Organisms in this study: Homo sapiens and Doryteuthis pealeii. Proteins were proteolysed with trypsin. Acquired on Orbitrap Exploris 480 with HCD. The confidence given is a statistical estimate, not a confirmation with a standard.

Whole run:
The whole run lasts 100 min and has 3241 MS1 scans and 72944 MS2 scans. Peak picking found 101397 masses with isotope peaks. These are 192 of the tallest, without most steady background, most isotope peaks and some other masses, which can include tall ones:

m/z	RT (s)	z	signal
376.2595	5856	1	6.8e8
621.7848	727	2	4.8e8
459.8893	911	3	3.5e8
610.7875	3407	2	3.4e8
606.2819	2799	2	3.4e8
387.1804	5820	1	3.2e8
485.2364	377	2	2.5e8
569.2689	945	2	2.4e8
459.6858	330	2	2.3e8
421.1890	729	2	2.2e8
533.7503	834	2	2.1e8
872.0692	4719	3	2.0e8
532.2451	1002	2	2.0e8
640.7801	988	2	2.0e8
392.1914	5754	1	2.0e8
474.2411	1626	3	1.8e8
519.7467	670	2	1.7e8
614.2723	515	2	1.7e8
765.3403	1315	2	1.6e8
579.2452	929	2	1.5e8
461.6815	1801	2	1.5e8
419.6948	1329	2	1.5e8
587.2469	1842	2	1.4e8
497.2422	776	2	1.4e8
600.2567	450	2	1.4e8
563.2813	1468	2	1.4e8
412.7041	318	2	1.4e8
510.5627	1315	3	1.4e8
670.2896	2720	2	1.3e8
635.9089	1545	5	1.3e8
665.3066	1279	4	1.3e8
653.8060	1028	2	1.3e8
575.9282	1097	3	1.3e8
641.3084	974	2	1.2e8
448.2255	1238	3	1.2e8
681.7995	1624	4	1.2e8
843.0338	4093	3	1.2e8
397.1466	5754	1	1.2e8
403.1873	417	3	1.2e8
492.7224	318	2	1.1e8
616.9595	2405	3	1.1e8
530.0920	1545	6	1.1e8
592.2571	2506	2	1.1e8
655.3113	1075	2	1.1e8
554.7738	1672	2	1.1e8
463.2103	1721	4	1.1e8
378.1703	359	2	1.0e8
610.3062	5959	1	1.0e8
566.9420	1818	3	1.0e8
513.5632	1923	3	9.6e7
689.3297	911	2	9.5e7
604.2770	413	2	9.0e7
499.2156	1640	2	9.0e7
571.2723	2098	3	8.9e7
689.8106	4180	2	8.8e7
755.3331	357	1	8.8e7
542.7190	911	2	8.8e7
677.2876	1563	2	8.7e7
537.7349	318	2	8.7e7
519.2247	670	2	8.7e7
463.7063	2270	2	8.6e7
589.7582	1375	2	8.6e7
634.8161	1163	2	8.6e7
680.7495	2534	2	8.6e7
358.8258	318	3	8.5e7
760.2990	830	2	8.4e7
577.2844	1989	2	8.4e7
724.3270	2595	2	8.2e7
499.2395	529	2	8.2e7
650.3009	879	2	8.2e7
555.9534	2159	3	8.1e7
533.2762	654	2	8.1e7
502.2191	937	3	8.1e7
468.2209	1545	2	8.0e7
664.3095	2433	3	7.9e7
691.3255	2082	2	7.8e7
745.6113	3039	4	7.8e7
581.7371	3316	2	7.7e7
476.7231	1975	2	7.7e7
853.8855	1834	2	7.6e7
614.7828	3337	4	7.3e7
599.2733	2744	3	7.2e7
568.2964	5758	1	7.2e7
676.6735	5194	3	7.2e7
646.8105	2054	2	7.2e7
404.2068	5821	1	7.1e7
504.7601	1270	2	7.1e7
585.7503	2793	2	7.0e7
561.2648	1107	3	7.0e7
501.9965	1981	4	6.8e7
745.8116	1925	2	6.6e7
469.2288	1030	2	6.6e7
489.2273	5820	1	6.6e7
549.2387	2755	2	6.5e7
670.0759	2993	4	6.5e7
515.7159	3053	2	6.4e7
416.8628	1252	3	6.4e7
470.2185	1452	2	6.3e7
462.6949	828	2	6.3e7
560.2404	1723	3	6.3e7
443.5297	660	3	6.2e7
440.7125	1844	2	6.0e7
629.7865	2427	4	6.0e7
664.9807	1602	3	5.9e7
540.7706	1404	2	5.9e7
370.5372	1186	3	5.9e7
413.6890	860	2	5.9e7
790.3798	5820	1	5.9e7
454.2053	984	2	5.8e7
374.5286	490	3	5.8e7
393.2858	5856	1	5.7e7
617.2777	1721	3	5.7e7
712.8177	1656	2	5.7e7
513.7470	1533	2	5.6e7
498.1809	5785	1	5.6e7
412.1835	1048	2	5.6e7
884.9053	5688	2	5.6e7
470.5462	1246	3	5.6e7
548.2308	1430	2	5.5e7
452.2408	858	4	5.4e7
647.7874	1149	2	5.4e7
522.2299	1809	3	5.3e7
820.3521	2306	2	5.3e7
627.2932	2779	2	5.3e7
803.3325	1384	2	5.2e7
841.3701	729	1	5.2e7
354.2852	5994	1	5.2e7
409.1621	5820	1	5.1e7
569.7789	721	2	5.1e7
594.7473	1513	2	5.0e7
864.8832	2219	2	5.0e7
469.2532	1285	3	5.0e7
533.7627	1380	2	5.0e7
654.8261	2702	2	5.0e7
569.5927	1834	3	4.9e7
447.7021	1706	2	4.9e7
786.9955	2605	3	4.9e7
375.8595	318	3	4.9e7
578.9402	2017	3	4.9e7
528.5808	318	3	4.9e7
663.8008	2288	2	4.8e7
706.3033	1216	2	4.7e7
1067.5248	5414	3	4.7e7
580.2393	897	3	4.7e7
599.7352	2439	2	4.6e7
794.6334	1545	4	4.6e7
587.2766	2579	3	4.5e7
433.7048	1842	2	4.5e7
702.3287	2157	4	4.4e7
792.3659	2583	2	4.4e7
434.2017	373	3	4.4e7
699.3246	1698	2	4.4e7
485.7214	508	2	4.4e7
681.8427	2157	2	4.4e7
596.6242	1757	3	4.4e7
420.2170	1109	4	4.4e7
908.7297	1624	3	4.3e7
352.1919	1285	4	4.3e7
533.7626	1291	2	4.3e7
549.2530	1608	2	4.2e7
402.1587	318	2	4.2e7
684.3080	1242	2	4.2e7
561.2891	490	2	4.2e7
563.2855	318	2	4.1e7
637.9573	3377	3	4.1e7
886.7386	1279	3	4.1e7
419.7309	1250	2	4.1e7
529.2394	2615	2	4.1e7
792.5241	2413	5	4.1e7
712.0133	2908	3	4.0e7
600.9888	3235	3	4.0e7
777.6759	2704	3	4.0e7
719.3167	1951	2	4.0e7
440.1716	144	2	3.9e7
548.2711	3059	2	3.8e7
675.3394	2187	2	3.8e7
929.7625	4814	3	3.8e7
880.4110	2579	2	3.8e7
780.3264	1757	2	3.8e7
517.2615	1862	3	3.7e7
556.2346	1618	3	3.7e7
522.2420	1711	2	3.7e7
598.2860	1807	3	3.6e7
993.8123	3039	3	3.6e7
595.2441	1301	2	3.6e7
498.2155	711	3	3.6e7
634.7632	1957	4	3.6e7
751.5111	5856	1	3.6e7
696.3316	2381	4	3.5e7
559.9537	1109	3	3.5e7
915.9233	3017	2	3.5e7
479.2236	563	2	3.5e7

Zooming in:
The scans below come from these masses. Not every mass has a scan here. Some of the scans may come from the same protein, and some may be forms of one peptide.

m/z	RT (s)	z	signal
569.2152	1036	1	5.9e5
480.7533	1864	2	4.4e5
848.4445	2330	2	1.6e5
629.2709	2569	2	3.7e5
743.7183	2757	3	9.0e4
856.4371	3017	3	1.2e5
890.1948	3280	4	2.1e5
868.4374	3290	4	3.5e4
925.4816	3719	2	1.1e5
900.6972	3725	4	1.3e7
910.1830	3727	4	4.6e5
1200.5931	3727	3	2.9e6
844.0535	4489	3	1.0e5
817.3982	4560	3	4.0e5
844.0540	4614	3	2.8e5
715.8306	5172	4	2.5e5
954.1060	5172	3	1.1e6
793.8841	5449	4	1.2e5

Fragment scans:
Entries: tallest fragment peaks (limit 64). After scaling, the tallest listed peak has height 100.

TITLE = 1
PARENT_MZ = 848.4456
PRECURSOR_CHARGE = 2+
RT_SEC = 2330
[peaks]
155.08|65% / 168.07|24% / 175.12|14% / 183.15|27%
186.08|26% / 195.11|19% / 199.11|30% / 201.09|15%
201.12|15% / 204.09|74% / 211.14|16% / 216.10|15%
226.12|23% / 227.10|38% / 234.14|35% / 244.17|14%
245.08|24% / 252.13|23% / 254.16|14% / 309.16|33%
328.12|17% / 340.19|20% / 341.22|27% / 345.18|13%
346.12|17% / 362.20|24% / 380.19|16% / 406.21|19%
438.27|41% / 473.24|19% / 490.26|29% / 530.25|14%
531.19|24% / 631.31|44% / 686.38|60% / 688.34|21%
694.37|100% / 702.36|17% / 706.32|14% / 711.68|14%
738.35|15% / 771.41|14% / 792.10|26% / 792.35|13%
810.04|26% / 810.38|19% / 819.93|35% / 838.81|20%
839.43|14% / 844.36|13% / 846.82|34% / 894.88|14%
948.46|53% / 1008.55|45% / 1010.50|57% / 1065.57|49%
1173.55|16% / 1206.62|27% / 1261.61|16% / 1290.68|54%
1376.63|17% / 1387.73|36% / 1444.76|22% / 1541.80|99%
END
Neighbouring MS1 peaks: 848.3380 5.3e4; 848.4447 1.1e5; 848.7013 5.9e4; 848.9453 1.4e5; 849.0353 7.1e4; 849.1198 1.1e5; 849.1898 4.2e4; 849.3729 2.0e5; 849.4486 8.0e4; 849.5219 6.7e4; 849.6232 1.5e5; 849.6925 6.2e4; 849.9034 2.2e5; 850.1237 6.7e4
Candidate: GPPGPPQGPPQPVQQSK
ID confidence: 0.99
Peak annotations: 155.08: b(2), 195.11: internal-PP, 216.10: internal-QS, 226.12: internal-PQ, 234.14: y(2), 252.13: b(3), 309.16: b(4), 345.18: y(3)-NH3, 362.20: y(3), 380.19: internal-GPPQ, 406.21: b(5), 473.24: y(4)-NH3, 490.26: y(4), 686.38: y(6), 688.34: b(8), 694.37: y(13)²⁺, 771.41: y(15)²⁺, 819.93: y(16)²⁺, 839.43: p-H2O²⁺, 1008.55: y(9), 1010.50: b(11), 1065.57: y(10), 1206.62: b(13), 1290.68: y(12), 1387.73: y(13), 1444.76: y(14), 1541.80: y(15)

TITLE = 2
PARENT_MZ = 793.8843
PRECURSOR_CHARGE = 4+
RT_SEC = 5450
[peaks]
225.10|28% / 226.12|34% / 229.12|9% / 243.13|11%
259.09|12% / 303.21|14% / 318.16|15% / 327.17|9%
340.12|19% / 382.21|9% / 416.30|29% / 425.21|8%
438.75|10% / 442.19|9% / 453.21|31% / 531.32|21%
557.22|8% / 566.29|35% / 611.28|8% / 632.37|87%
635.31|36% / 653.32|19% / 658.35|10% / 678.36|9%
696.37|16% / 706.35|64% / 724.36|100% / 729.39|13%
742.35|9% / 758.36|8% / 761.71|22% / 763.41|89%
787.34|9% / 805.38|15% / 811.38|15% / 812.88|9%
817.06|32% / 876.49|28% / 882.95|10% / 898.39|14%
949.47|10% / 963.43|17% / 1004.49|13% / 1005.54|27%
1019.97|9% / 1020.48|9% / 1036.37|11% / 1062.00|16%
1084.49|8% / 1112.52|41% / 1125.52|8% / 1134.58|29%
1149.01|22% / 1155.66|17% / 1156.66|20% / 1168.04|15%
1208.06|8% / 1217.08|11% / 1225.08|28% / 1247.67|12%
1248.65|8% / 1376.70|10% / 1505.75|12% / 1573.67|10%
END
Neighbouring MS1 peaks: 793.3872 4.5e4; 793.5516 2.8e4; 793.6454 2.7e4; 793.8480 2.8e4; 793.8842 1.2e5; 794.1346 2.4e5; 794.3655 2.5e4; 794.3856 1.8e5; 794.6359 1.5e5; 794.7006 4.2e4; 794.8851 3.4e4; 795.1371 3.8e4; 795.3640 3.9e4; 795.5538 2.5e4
Candidate: HSDILSAPQTDDQMKEELEELMTDIKR
ID confidence: 0.99
Peak annotations: 225.10: b(2), 226.12: internal-PQ, 229.12: internal-DI, 243.13: internal-EL, 259.09: internal-EE, 303.21: y(2), 318.16: b(6)-H2O²⁺, 327.17: b(6)²⁺, 340.12: b(3), 382.21: y(6)²⁺, 416.30: y(3), 425.21: a(4), 438.75: y(7)²⁺, 442.19: internal-PQTD, 453.21: b(4), 531.32: y(4), 557.22: internal-PQTDD, 566.29: b(5), 632.37: y(5), 635.31: b(6)-H2O, 653.32: b(6), 696.37: a(7), 706.35: b(7)-H2O, 724.36: b(7), 763.41: y(6), 817.06: y(20)³⁺, 876.49: y(7), 882.95: y(14)²⁺, 949.47: b(9), 963.43: b(17)²⁺, 1004.49: y(16)²⁺, 1005.54: y(8), 1019.97: b(18)²⁺, 1062.00: y(17)²⁺, 1084.49: b(19)²⁺, 1112.52: y(18)²⁺, 1134.58: y(9), 1149.01: b(20)²⁺, 1168.04: y(19)-NH3²⁺, 1225.08: y(20)²⁺, 1247.67: y(10), 1376.70: y(11), 1505.75: y(12)

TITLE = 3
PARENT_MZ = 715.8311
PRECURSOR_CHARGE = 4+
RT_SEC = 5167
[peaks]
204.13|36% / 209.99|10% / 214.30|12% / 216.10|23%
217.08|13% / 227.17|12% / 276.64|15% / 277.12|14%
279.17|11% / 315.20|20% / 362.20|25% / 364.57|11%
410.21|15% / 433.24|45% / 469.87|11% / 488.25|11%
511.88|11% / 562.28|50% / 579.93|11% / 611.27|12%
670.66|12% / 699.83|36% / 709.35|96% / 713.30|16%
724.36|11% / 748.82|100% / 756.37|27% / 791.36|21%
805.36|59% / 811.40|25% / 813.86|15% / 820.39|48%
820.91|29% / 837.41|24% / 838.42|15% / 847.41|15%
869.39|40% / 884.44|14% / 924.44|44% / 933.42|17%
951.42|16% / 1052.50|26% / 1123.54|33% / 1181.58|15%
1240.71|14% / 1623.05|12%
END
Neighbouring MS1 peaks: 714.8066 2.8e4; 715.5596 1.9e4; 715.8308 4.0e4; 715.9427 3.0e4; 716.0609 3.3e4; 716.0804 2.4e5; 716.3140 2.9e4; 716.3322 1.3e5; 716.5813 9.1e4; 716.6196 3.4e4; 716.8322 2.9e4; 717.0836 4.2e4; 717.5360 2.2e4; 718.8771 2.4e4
Candidate: DSKIS[Phospho]ELDDRADALQAGASQFEASAGK
ID confidence: 0.55
Also possible: DS[Phospho]KISELDDRADALQAGASQFEASAGK 0.40
Peak annotations for the first candidate: 204.13: y(2), 216.10: internal-SQ, 277.12: internal-FE, 362.20: y(4), 410.21: y(8)-H2O²⁺, 433.24: y(5), 562.28: y(6), 579.93: b(15)³⁺, 611.27: b(10)-H2O²⁺, 699.83: b(13)-H3PO4²⁺, 709.35: y(7), 713.30: b(12)²⁺, 748.82: b(13)²⁺, 756.37: b(14)-H3PO4²⁺, 805.36: b(14)²⁺, 811.40: y(17)²⁺, 820.39: y(8)-NH3, 837.41: y(8), 869.39: b(15)²⁺, 884.44: b(17)-H3PO4²⁺, 924.44: y(9), 933.42: b(17)²⁺, 1052.50: y(11), 1123.54: y(12)

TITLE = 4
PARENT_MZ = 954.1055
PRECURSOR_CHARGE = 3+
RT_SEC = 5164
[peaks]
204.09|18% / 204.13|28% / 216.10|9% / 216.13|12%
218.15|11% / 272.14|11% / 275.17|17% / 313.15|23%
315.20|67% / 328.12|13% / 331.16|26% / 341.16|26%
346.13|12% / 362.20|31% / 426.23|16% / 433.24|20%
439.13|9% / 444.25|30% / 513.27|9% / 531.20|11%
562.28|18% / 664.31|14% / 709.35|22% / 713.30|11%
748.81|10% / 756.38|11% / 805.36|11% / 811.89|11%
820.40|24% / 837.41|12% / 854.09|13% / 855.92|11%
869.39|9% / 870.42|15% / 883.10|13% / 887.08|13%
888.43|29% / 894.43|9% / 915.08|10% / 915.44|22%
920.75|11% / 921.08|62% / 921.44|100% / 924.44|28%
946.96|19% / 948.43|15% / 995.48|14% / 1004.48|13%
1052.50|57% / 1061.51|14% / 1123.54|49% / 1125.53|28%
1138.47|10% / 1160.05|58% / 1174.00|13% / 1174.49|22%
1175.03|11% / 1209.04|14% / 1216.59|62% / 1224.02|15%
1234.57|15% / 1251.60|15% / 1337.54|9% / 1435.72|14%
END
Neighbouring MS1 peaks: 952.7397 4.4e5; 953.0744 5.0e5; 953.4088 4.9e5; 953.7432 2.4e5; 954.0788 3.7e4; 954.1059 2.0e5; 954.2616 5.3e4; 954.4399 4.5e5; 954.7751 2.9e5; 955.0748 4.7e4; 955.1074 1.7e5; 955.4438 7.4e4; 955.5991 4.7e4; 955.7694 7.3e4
Candidate: DSKIS[Phospho]ELDDRADALQAGASQFEASAGK
ID confidence: 0.99
Peak annotations: 204.13: y(2), 216.10: internal-SQ, 216.13: internal-SK, 272.14: internal-DR, 275.17: y(3), 313.15: b(3)-H2O, 331.16: b(3), 362.20: y(4), 426.23: b(4)-H2O, 433.24: y(5), 444.25: b(4), 513.27: b(5)-H3PO4, 562.28: y(6), 664.31: b(12)-H3PO4²⁺, 709.35: y(7), 713.30: b(12)²⁺, 748.81: b(13)²⁺, 756.38: b(14)-H3PO4²⁺, 805.36: b(14)²⁺, 837.41: y(8), 855.92: b(16)-H3PO4²⁺, 869.39: b(15)²⁺, 870.42: b(8)-H3PO4, 921.44: p-H3PO4³⁺, 924.44: y(9), 946.96: y(19)²⁺, 948.43: p-NH3³⁺, 995.48: y(10), 1004.48: y(20)²⁺, 1052.50: y(11), 1123.54: y(12), 1125.53: y(22)²⁺, 1160.05: y(23)-H3PO4²⁺, 1209.04: y(23)²⁺, 1216.59: y(24)-H3PO4²⁺, 1234.57: y(13)-NH3, 1251.60: y(13), 1435.72: y(15)

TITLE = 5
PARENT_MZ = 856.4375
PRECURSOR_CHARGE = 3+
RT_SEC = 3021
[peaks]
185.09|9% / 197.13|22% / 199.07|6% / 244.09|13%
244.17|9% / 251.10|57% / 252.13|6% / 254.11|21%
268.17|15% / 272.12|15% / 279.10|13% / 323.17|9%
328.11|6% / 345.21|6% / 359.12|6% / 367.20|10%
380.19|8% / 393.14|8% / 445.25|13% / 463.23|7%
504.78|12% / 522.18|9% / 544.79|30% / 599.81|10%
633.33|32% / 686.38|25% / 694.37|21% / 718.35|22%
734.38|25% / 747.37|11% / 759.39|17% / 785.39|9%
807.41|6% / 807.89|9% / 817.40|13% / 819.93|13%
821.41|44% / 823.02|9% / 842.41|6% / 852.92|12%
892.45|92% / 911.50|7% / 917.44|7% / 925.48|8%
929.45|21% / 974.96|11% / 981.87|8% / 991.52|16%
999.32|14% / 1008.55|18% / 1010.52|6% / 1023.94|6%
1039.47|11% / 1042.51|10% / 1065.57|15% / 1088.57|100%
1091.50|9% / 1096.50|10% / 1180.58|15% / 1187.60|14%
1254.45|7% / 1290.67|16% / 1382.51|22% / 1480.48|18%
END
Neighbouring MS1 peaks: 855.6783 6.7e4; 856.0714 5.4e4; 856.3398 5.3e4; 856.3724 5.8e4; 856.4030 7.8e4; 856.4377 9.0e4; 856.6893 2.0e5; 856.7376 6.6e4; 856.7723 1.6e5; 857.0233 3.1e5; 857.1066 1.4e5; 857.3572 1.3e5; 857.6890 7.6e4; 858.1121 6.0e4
Against scan 1, this peptide measures about 871.41 Da heavier. The peaks in common include that scan's b(3), y(6), y(9), y(10), y(12), y(13)²⁺ and y(16)²⁺. Shifted by that mass: that scan's b(4) to 1180.58 (b(14) here).
Candidate: GPPSGPPQPGGPPGPPQGPPQPVQQSK
ID confidence: 0.90
Peak annotations: 252.13: b(3), 323.17: internal-PPQ, 380.19: internal-GPPQ, 463.23: internal-PGGPPG, 504.78: y(9)²⁺, 686.38: y(6), 694.37: y(13)²⁺, 718.35: b(8), 819.93: y(16)²⁺, 911.50: y(8), 925.48: y(19)²⁺, 929.45: b(11), 991.52: y(9)-NH3, 1008.55: y(9), 1065.57: y(10), 1180.58: b(14), 1290.67: y(12)

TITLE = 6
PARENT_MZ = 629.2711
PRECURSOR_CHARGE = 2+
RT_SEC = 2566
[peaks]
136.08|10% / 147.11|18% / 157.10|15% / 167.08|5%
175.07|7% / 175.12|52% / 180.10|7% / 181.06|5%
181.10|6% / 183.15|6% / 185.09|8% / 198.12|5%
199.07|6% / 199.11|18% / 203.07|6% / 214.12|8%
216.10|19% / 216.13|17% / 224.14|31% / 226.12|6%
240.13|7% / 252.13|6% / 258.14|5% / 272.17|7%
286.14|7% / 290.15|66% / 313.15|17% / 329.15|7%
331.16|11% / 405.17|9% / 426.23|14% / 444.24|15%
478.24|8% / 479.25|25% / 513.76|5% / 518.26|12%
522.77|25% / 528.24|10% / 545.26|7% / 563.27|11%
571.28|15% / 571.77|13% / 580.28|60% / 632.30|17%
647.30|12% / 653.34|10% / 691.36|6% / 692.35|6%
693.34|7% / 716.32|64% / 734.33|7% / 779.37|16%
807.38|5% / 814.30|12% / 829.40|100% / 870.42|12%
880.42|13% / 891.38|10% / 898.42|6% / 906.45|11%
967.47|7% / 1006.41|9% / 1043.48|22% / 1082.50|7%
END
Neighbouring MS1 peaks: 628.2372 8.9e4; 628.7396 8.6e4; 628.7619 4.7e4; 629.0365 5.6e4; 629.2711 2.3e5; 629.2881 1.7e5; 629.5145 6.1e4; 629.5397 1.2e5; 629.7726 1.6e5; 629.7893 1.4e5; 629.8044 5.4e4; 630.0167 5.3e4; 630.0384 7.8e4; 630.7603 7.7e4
Candidate: DSKIS[Phospho]ELDDR
ID confidence: 0.99
Peak annotations: 175.07: a(2), 175.12: y(1), 198.12: internal-SK-H2O, 203.07: b(2), 216.13: internal-SK, 290.15: y(2), 313.15: b(3)-H2O, 331.16: b(3), 405.17: y(3), 426.23: b(4)-H2O, 444.24: b(4), 479.25: y(8)-H3PO4²⁺, 518.26: y(4), 522.77: y(9)-H3PO4²⁺, 528.24: y(8)²⁺, 580.28: p-H3PO4²⁺, 647.30: y(5), 716.32: y(6)-H3PO4, 814.30: y(6), 829.40: y(7)-H3PO4, 870.42: b(8)-H3PO4

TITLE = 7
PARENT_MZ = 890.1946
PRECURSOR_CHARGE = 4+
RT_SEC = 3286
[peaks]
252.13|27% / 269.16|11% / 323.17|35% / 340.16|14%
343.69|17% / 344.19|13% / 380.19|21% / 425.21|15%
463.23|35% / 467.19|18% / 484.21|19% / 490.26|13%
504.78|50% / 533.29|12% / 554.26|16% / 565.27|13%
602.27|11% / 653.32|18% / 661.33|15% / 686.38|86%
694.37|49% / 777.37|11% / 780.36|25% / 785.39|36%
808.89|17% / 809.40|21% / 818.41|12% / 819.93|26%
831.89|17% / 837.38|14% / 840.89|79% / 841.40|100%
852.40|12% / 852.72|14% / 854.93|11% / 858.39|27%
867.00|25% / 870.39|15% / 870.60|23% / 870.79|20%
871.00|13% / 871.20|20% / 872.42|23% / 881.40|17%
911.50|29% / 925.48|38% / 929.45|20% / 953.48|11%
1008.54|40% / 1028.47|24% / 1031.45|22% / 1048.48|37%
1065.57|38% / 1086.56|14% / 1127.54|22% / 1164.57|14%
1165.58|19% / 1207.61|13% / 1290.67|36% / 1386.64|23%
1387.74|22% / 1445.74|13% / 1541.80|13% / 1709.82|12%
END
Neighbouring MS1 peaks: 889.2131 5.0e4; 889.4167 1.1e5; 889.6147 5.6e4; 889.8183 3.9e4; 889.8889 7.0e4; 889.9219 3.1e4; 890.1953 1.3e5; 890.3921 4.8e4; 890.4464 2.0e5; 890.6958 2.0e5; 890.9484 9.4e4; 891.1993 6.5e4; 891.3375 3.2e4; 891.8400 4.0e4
Compared with scan 5, this peptide measures about 990.46 Da heavier. The peaks in common include that scan's y(8), y(9), y(9)²⁺, y(10), y(12), y(13)²⁺, y(16)²⁺ and y(19)²⁺.
Candidate: SGPQNPQAGPGGPPSGPPQPGGPPGPPQGPPQPVQQSK
ID confidence: 0.90
Peak annotations: 252.13: internal-GPP, 323.17: internal-PPQ, 340.16: internal-PQN, 343.69: y(6)²⁺, 344.19: y(3)-H2O, 380.19: internal-GPPQ, 463.23: internal-PGGPPG, 467.19: b(5)-NH3, 484.21: b(5), 490.26: y(4), 504.78: y(9)²⁺, 533.29: y(10)²⁺, 565.27: internal-PQNPQ, 686.38: y(6), 694.37: y(13)²⁺, 780.36: b(8), 819.93: y(16)²⁺, 837.38: b(9), 911.50: y(8), 925.48: y(19)²⁺, 1008.54: y(9), 1031.45: b(12)-NH3, 1048.48: b(12), 1065.57: y(10), 1086.56: y(22)²⁺, 1290.67: y(12), 1386.64: b(16), 1387.74: y(13), 1541.80: y(15)

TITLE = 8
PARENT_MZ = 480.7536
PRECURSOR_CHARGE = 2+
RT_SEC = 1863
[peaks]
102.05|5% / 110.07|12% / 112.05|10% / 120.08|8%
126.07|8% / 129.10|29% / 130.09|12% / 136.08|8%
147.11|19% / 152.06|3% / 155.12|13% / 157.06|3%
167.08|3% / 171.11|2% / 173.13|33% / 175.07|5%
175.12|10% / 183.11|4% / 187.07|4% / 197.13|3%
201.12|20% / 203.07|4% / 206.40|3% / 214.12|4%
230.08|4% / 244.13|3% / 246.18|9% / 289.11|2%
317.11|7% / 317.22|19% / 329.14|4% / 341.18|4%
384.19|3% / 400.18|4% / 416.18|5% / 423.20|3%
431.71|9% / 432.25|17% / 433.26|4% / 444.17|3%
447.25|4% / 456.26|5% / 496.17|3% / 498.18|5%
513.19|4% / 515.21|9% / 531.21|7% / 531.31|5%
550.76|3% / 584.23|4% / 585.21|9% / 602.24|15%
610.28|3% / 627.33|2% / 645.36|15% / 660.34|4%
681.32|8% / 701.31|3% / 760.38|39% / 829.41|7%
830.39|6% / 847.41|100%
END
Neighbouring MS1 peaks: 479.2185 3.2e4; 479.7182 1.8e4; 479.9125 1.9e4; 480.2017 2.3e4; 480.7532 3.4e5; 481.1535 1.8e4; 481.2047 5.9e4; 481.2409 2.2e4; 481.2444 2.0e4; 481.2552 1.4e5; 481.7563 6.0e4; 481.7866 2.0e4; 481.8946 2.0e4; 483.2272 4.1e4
Candidate: ISDNVDAVK
ID confidence: 0.99
Peak annotations: 129.10: y(1)-H2O, 130.09: y(1)-NH3, 147.11: y(1), 171.11: internal-AV, 173.13: a(2), 175.07: internal-SD-CO, 183.11: b(2)-H2O, 187.07: internal-DA, 201.12: b(2), 203.07: internal-SD, 214.12: internal-NV, 230.08: internal-DN, 246.18: y(2), 317.11: internal-SDN, 317.22: y(3), 329.14: internal-DNV, 400.18: internal-NVDA, 416.18: internal-SDNV, 432.25: y(4), 444.17: internal-DNVD, 531.31: y(5), 645.36: y(6), 760.38: y(7), 829.41: y(8)-H2O, 830.39: y(8)-NH3, 847.41: y(8)

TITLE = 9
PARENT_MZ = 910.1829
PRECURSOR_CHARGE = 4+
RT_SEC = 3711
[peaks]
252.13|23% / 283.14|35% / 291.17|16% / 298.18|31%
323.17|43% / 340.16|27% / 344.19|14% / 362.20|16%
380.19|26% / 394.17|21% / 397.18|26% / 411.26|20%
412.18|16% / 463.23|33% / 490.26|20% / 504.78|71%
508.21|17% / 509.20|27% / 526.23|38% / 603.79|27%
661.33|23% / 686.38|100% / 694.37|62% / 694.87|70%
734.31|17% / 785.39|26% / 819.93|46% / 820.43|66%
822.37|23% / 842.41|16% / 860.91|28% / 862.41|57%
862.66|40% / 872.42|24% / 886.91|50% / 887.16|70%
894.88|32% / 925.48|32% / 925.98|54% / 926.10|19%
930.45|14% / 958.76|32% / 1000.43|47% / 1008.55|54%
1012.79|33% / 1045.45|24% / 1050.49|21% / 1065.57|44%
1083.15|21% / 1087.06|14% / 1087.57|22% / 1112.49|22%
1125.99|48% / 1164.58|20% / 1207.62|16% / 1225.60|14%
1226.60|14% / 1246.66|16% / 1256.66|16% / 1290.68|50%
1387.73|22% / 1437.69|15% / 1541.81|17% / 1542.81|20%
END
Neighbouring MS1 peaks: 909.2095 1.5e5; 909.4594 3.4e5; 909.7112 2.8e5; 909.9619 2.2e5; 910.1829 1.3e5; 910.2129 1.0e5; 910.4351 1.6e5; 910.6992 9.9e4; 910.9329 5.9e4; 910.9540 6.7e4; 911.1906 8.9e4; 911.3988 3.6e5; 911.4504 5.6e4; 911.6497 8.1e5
Against scan 7, this peptide measures about 79.95 Da heavier. Recurring here: scan 7's y(9)²⁺, y(10), y(12), y(13), y(13)²⁺, y(15), y(16)²⁺ and y(19)²⁺.
Candidate: SGPQNPQAGPGGPPS[Phospho]GPPQPGGPPGPPQGPPQPVQQSK
ID confidence: 0.85
Also possible: other 0.15
Peak annotations: 252.13: internal-GPP, 283.14: internal-GPQ, 323.17: internal-PPQ, 340.16: internal-PQN, 344.19: y(3)-H2O, 362.20: y(3), 380.19: internal-GPPQ, 397.18: internal-GPQN, 463.23: internal-PGGPPG, 490.26: y(4), 504.78: y(9)²⁺, 686.38: y(6), 694.37: y(13)²⁺, 694.87: y(13)²⁺ iso1, 819.93: y(16)²⁺, 820.43: y(16)²⁺ iso1, 925.48: y(19)²⁺, 925.98: y(19)²⁺ iso1, 1008.55: y(9), 1065.57: y(10), 1290.68: y(12), 1387.73: y(13), 1541.81: y(15), 1542.81: y(15) iso1

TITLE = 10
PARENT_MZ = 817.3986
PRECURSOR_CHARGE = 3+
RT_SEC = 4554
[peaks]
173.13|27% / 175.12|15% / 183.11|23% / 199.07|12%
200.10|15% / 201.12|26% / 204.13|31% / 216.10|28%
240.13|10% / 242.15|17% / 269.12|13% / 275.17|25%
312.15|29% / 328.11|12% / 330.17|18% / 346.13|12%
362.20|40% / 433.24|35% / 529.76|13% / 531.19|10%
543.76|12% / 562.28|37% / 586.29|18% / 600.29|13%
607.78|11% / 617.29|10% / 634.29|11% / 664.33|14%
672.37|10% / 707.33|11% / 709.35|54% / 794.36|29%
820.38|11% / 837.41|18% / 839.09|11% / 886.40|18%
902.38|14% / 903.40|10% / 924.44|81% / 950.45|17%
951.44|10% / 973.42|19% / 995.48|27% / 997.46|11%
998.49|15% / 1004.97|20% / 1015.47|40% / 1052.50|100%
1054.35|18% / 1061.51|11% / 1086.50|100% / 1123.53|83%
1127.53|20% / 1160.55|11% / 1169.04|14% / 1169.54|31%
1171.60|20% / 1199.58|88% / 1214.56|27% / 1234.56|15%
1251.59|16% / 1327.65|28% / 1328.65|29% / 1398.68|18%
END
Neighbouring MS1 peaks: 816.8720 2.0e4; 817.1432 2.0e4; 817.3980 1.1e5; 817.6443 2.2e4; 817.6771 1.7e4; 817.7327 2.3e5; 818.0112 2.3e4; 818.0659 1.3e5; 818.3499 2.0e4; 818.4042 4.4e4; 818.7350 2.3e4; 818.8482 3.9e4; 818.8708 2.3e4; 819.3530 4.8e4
Relative to scan 4, the neutral mass is about 410.12 Da lighter. Shared peaks include that scan's y(6), y(7), y(8), y(9), y(10), y(11), y(12) and y(13). Shifted by that mass, divided by the ion's charge: scan 4's b(13)²⁺ to 543.76 (b(10)²⁺ here), b(14)²⁺ to 600.29 (b(11)²⁺ here), b(15)²⁺ to 664.33 (b(12)²⁺ here).
Candidate: ISELDDRADALQAGASQFEASAGK
ID confidence: 0.99
Peak annotations: 173.13: a(2), 183.11: b(2)-H2O, 200.10: internal-QA, 201.12: b(2), 204.13: y(2), 216.10: internal-SQ, 242.15: internal-LQ, 275.17: y(3), 312.15: b(3)-H2O, 330.17: b(3), 362.20: y(4), 433.24: y(5), 543.76: b(10)²⁺, 562.28: y(6), 600.29: b(11)²⁺, 617.29: y(13)-H2O²⁺, 664.33: b(12)²⁺, 709.35: y(7), 820.38: y(8)-NH3, 837.41: y(8), 924.44: y(9), 995.48: y(10), 997.46: b(9)-H2O, 1015.47: b(9), 1052.50: y(11), 1086.50: b(10), 1123.53: y(12), 1169.04: y(23)²⁺, 1169.54: y(23)²⁺ iso1, 1171.60: a(11), 1199.58: b(11), 1234.56: y(13)-NH3, 1251.59: y(13), 1327.65: b(12), 1328.65: b(12) iso1, 1398.68: b(13)

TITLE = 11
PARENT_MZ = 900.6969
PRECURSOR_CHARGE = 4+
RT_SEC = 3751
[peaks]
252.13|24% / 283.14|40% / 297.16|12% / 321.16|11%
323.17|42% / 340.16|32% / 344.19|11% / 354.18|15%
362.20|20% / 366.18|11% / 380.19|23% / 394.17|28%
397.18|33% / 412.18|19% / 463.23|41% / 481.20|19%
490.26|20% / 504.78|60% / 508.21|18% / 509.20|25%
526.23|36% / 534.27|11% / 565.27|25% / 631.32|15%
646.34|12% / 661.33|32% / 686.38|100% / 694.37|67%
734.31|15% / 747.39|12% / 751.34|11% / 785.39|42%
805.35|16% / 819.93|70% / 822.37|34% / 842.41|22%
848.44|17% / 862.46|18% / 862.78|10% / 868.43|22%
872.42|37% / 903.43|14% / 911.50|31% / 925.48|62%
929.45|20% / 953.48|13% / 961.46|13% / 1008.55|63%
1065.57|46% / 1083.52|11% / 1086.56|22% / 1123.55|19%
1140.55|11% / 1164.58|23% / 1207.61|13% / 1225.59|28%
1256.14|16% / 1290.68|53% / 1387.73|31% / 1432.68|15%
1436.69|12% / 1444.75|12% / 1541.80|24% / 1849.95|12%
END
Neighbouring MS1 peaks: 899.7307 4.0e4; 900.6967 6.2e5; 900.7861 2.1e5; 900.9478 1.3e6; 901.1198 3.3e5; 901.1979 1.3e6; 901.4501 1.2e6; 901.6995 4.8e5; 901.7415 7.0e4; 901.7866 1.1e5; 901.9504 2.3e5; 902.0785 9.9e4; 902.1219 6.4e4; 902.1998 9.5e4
Compared with scan 7, the neutral mass is about 42.01 Da heavier. The peaks in common include that scan's y(10), y(12), y(13), y(13)²⁺, y(15), y(16)²⁺, y(19)²⁺ and y(22)²⁺. Moved by the same mass: that scan's b(5) to 526.23, b(8) to 822.37.
Candidate: [Acetyl]-SGPQNPQAGPGGPPSGPPQPGGPPGPPQGPPQPVQQSK
ID confidence: 0.90
Peak annotations: 252.13: internal-GPP, 283.14: internal-GPQ, 297.16: internal-PQA, 323.17: internal-PPQ, 340.16: internal-PQN, 344.19: y(3)-H2O, 354.18: internal-PQAG, 362.20: y(3), 380.19: internal-GPPQ, 394.17: b(4)-H2O, 397.18: internal-GPQN, 412.18: b(4), 463.23: internal-PGGPPG, 490.26: y(4), 504.78: y(9)²⁺, 508.21: b(5)-H2O, 509.20: b(5)-NH3, 526.23: b(5), 534.27: internal-PPQPGG, 565.27: internal-PQNPQ, 686.38: y(6), 694.37: y(13)²⁺, 734.31: b(7)-NH3, 751.34: b(7), 805.35: b(8)-NH3, 819.93: y(16)²⁺, 822.37: b(8), 848.44: y(17)²⁺, 868.43: y(18)-NH3²⁺, 911.50: y(8), 925.48: y(19)²⁺, 1008.55: y(9), 1065.57: y(10), 1086.56: y(22)²⁺, 1290.68: y(12), 1387.73: y(13), 1444.75: y(14), 1541.80: y(15), 1849.95: y(19)

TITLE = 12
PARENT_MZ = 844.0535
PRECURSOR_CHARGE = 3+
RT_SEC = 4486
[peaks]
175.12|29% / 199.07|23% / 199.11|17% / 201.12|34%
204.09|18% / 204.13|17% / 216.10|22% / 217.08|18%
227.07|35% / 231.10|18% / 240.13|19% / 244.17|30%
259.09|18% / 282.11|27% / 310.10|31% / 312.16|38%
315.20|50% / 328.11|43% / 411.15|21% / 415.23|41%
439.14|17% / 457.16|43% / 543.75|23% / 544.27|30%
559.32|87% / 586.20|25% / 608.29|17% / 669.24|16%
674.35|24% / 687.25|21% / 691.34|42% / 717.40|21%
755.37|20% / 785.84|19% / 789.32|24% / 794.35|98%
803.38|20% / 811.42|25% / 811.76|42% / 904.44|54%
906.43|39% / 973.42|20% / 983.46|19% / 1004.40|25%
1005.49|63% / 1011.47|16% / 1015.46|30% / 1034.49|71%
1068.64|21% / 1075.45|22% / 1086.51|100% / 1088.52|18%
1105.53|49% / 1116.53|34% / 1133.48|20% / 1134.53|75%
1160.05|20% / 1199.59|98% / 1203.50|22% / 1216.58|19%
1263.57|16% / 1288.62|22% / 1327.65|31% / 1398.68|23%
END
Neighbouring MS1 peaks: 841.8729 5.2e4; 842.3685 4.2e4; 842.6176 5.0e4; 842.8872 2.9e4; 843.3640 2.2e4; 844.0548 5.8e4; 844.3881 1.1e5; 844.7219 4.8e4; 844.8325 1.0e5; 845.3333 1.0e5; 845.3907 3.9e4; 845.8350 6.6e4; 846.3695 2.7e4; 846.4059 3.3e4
Against scan 10, this peptide measures about 79.96 Da heavier. Recurring here: scan 10's b(2), b(9), b(10), b(10)²⁺, b(11), b(12), b(13) and y(2). Moved by the same mass: scan 10's y(7) to 789.32, y(9) to 1004.40, y(10) to 1075.45, y(12) to 1203.50.
Candidate: ISELDDRADALQAGASQFEAS[Phospho]AGK
ID confidence: 0.99
Peak annotations: 201.12: b(2), 204.13: y(2), 216.10: internal-GAS, 312.16: b(3)-H2O, 415.23: y(5)-H3PO4, 543.75: b(10)²⁺, 544.27: y(6)-H3PO4, 691.34: y(7)-H3PO4, 755.37: b(15)-NH3²⁺, 789.32: y(7), 906.43: y(9)-H3PO4, 1004.40: y(9), 1015.46: b(9), 1034.49: y(11)-H3PO4, 1075.45: y(10), 1086.51: b(10), 1105.53: y(12)-H3PO4, 1116.53: y(22)-H3PO4²⁺, 1160.05: y(23)-H3PO4²⁺, 1199.59: b(11), 1203.50: y(12), 1327.65: b(12), 1398.68: b(13)

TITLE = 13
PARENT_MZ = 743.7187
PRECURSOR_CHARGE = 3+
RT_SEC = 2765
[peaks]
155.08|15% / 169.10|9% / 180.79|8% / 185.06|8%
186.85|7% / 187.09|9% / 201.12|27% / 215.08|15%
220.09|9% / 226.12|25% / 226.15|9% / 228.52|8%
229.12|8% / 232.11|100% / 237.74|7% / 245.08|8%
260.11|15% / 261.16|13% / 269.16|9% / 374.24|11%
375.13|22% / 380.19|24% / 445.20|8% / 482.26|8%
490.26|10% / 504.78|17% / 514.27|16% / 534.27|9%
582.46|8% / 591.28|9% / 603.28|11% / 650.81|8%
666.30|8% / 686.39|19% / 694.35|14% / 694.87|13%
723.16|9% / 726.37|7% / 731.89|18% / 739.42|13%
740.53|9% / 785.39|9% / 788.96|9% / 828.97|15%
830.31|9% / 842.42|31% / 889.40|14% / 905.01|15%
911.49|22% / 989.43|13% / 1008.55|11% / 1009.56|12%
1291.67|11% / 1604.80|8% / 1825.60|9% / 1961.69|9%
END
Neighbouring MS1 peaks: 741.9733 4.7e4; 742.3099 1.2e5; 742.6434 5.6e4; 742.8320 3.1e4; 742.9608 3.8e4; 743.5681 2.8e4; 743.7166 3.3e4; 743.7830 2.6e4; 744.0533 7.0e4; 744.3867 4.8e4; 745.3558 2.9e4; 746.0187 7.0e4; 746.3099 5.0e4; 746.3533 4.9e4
Compared with scan 5, this peptide measures about 338.16 Da lighter. The peaks in common include scan 5's y(6), y(8), y(9) and y(9)²⁺. Shifted by that mass: that scan's b(8) to 380.19 (b(4) here), b(11) to 591.28 (b(7) here), b(14) to 842.42 (b(10) here).
Candidate: GPPQPGGPPGPPQGPPQPVQQSK
ID confidence: 0.90
Peak annotations: 155.08: b(2), 380.19: b(4), 490.26: y(4), 504.78: y(9)²⁺, 534.27: b(6), 591.28: b(7), 686.39: y(6), 785.39: b(9), 842.42: b(10), 911.49: y(8), 1008.55: y(9)

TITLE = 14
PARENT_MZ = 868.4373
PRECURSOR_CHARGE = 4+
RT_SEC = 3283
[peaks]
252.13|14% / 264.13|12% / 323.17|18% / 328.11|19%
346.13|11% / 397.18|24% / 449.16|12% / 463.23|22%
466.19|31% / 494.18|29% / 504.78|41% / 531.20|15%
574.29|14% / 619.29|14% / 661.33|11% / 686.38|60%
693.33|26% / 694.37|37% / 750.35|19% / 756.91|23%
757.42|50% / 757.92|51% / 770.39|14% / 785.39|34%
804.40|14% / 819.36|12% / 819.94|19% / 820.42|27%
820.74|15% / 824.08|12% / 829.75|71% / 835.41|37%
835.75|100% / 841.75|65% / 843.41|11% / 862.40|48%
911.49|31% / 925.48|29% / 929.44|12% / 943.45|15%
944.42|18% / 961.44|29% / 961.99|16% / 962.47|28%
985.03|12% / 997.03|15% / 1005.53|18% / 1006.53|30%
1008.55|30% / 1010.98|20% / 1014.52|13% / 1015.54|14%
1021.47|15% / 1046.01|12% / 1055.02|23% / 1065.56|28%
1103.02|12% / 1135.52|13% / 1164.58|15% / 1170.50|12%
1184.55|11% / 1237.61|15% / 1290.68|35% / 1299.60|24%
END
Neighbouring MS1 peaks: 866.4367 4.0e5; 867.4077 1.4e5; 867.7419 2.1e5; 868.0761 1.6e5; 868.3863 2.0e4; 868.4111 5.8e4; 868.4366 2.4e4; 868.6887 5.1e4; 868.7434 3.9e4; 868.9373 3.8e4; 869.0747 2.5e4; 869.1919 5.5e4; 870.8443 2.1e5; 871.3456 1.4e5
Compared with scan 7, the neutral mass is about 87.03 Da lighter. Recurring here: scan 7's y(8), y(9), y(9)²⁺, y(10), y(12), y(13)²⁺, y(16)²⁺ and y(19)²⁺. Shifted by that mass: that scan's b(5) to 397.18 (b(4) here), b(8) to 693.33 (b(7) here), b(9) to 750.35 (b(8) here), b(12) to 961.44 (b(11) here), b(16) to 1299.60 (b(15) here).
Candidate: GPQNPQAGPGGPPSGPPQPGGPPGPPQGPPQPVQQSK
ID confidence: 0.90
Peak annotations: 252.13: internal-GPP, 323.17: internal-PPQ, 397.18: b(4), 463.23: internal-PGGPPG, 504.78: y(9)²⁺, 686.38: y(6), 693.33: b(7), 694.37: y(13)²⁺, 750.35: b(8), 819.94: y(16)²⁺, 911.49: y(8), 925.48: y(19)²⁺, 944.42: b(11)-NH3, 961.44: b(11), 1008.55: y(9), 1065.56: y(10), 1290.68: y(12), 1299.60: b(15)

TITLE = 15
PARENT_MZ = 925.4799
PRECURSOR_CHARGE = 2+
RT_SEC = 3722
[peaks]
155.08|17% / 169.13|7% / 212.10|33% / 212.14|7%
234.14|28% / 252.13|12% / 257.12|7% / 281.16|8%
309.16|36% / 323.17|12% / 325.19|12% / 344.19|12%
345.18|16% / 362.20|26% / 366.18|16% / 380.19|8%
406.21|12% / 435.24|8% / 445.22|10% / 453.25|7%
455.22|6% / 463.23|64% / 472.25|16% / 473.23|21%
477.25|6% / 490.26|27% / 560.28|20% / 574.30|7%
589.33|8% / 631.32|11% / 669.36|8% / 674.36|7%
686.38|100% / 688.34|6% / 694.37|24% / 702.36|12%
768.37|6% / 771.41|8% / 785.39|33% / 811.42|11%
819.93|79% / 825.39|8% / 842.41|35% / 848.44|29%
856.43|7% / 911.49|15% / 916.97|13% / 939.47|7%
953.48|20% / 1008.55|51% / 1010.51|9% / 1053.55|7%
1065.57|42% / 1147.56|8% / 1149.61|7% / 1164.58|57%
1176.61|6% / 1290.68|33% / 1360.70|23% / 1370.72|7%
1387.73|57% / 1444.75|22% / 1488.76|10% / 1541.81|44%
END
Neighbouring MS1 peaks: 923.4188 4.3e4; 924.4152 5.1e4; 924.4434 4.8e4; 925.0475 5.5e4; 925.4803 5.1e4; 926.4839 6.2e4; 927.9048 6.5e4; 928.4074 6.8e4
Relative to scan 1, the neutral mass is about 154.07 Da heavier. The peaks in common include scan 1's y(10), y(12), y(13), y(13)²⁺, y(14), y(15), y(15)²⁺ and y(16)²⁺. Moved by the same mass: that scan's b(2) to 309.16 (b(4) here), b(3) to 406.21 (b(5) here), b(4) to 463.23 (b(6) here), b(5) to 560.28 (b(7) here), b(8) to 842.41 (b(10) here).
Candidate: PGGPPGPPQGPPQPVQQSK
ID confidence: 0.99
Peak annotations: 155.08: b(2), 212.10: b(3), 234.14: y(2), 252.13: internal-GPP, 257.12: internal-QQ, 281.16: a(4), 309.16: b(4), 323.17: internal-PPQ, 325.19: internal-QPV, 344.19: y(3)-H2O, 345.18: y(3)-NH3, 362.20: y(3), 380.19: internal-GPPQ, 406.21: b(5), 435.24: a(6), 445.22: b(6)-H2O, 453.25: internal-QPVQ, 463.23: b(6), 472.25: y(4)-H2O, 473.23: y(4)-NH3, 477.25: internal-PGPPQ, 490.26: y(4), 560.28: b(7), 574.30: internal-PPGPPQ, 589.33: y(5), 669.36: y(6)-NH3, 686.38: y(6), 694.37: y(13)²⁺, 768.37: b(9)-NH3, 771.41: y(15)²⁺, 785.39: b(9), 811.42: y(16)-NH3²⁺, 819.93: y(16)²⁺, 825.39: b(10)-NH3, 842.41: b(10), 848.44: y(17)²⁺, 911.49: y(8), 916.97: p-NH3²⁺, 939.47: b(11), 1008.55: y(9), 1065.57: y(10), 1147.56: b(13)-NH3, 1164.58: b(13), 1176.61: y(11)-NH3, 1290.68: y(12), 1360.70: b(15), 1370.72: y(13)-NH3, 1387.73: y(13), 1444.75: y(14), 1488.76: b(16), 1541.81: y(15)

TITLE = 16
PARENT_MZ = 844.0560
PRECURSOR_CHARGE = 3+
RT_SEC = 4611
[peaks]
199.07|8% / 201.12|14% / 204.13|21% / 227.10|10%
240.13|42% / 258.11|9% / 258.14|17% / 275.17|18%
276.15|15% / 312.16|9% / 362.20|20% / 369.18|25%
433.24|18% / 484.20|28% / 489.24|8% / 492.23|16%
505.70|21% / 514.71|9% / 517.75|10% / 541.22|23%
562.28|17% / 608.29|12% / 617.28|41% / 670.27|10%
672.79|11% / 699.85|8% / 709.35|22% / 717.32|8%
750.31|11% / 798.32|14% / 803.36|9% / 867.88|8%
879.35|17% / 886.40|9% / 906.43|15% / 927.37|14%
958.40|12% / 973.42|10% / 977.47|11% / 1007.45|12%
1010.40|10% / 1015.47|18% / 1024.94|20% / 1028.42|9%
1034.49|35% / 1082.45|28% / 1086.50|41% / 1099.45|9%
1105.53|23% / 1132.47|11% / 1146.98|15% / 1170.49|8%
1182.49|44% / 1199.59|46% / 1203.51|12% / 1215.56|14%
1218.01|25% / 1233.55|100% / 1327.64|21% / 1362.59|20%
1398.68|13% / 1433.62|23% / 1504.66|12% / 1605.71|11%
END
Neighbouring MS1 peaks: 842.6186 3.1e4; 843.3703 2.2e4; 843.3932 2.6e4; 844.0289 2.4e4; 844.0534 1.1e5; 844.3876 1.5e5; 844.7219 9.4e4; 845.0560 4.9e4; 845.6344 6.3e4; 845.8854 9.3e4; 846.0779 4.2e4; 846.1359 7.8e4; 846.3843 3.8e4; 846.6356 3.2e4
The same precursor as scan 12, but 2 min later. A modification may sit on another residue here, which would move the fragments between the two sites. Shared peaks include that scan's b(2), b(9), b(10), b(11), b(12), b(13), y(2) and y(12).
Candidate: ISELDDRADALQAGAS[Phospho]QFEASAGK
ID confidence: 0.99
Peak annotations: 201.12: b(2), 204.13: y(2), 258.11: internal-ADA, 258.14: y(3)-NH3, 275.17: y(3), 312.16: b(3)-H2O, 362.20: y(4), 433.24: y(5), 489.24: y(10)-H3PO4²⁺, 517.75: y(11)-H3PO4²⁺, 562.28: y(6), 699.85: b(13)²⁺, 709.35: y(7), 906.43: y(9)-H3PO4, 977.47: y(10)-H3PO4, 1015.47: b(9), 1034.49: y(11)-H3PO4, 1086.50: b(10), 1105.53: y(12)-H3PO4, 1132.47: y(11), 1199.59: b(11), 1203.51: y(12), 1327.64: b(12), 1398.68: b(13)

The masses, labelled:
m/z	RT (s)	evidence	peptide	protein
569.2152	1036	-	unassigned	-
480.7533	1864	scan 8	ISDNVDAVK	Syntaxin (O46345)
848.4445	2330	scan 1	GPPGPPQGPPQPVQQSK	Synaptobrevin (P47194)
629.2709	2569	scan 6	DSKIS[Phospho]ELDDR	Synaptobrevin (P47194)
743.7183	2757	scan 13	GPPQPGGPPGPPQGPPQPVQQSK	Synaptobrevin (P47194)
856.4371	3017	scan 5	GPPSGPPQPGGPPGPPQGPPQPVQQSK	Synaptobrevin (P47194)
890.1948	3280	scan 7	SGPQNPQAGPGGPPSGPPQPGGPPGPPQGPPQPVQQSK	Synaptobrevin (P47194)
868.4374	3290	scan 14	GPQNPQAGPGGPPSGPPQPGGPPGPPQGPPQPVQQSK	Synaptobrevin (P47194)
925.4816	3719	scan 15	PGGPPGPPQGPPQPVQQSK	Synaptobrevin (P47194)
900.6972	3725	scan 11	[Acetyl]-SGPQNPQAGPGGPPSGPPQPGGPPGPPQGPPQPVQQSK	Synaptobrevin (P47194)
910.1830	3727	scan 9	SGPQNPQAGPGGPPS[Phospho]GPPQPGGPPGPPQGPPQPVQQSK	Synaptobrevin (P47194)
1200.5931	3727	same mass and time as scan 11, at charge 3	[Acetyl]-SGPQNPQAGPGGPPSGPPQPGGPPGPPQGPPQPVQQSK	Synaptobrevin (P47194)
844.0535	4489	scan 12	ISELDDRADALQAGASQFEAS[Phospho]AGK	Synaptobrevin (P47194)
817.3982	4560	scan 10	ISELDDRADALQAGASQFEASAGK	Synaptobrevin (P47194)
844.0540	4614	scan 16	ISELDDRADALQAGAS[Phospho]QFEASAGK	Synaptobrevin (P47194)
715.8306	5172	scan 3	DSKIS[Phospho]ELDDRADALQAGASQFEASAGK (site uncertain)	Synaptobrevin (P47194)
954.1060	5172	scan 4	DSKIS[Phospho]ELDDRADALQAGASQFEASAGK	Synaptobrevin (P47194)
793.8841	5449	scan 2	HSDILSAPQTDDQMKEELEELMTDIKR	Syntaxin (O46345)

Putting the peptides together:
- Scans 1, 3, 4, 5, 6, 7, 9, 10, 11, 12, 13, 14, 15 and 16: 9 peptides of Synaptobrevin (P47194, Doryteuthis pealeii). These scans cover residues 2-39 and 66-92 of its 125 residues.
- Scans 2 and 8: 2 peptides of Syntaxin (O46345, Doryteuthis pealeii). These scans cover residues 50-58 and 61-87 of its 292 residues.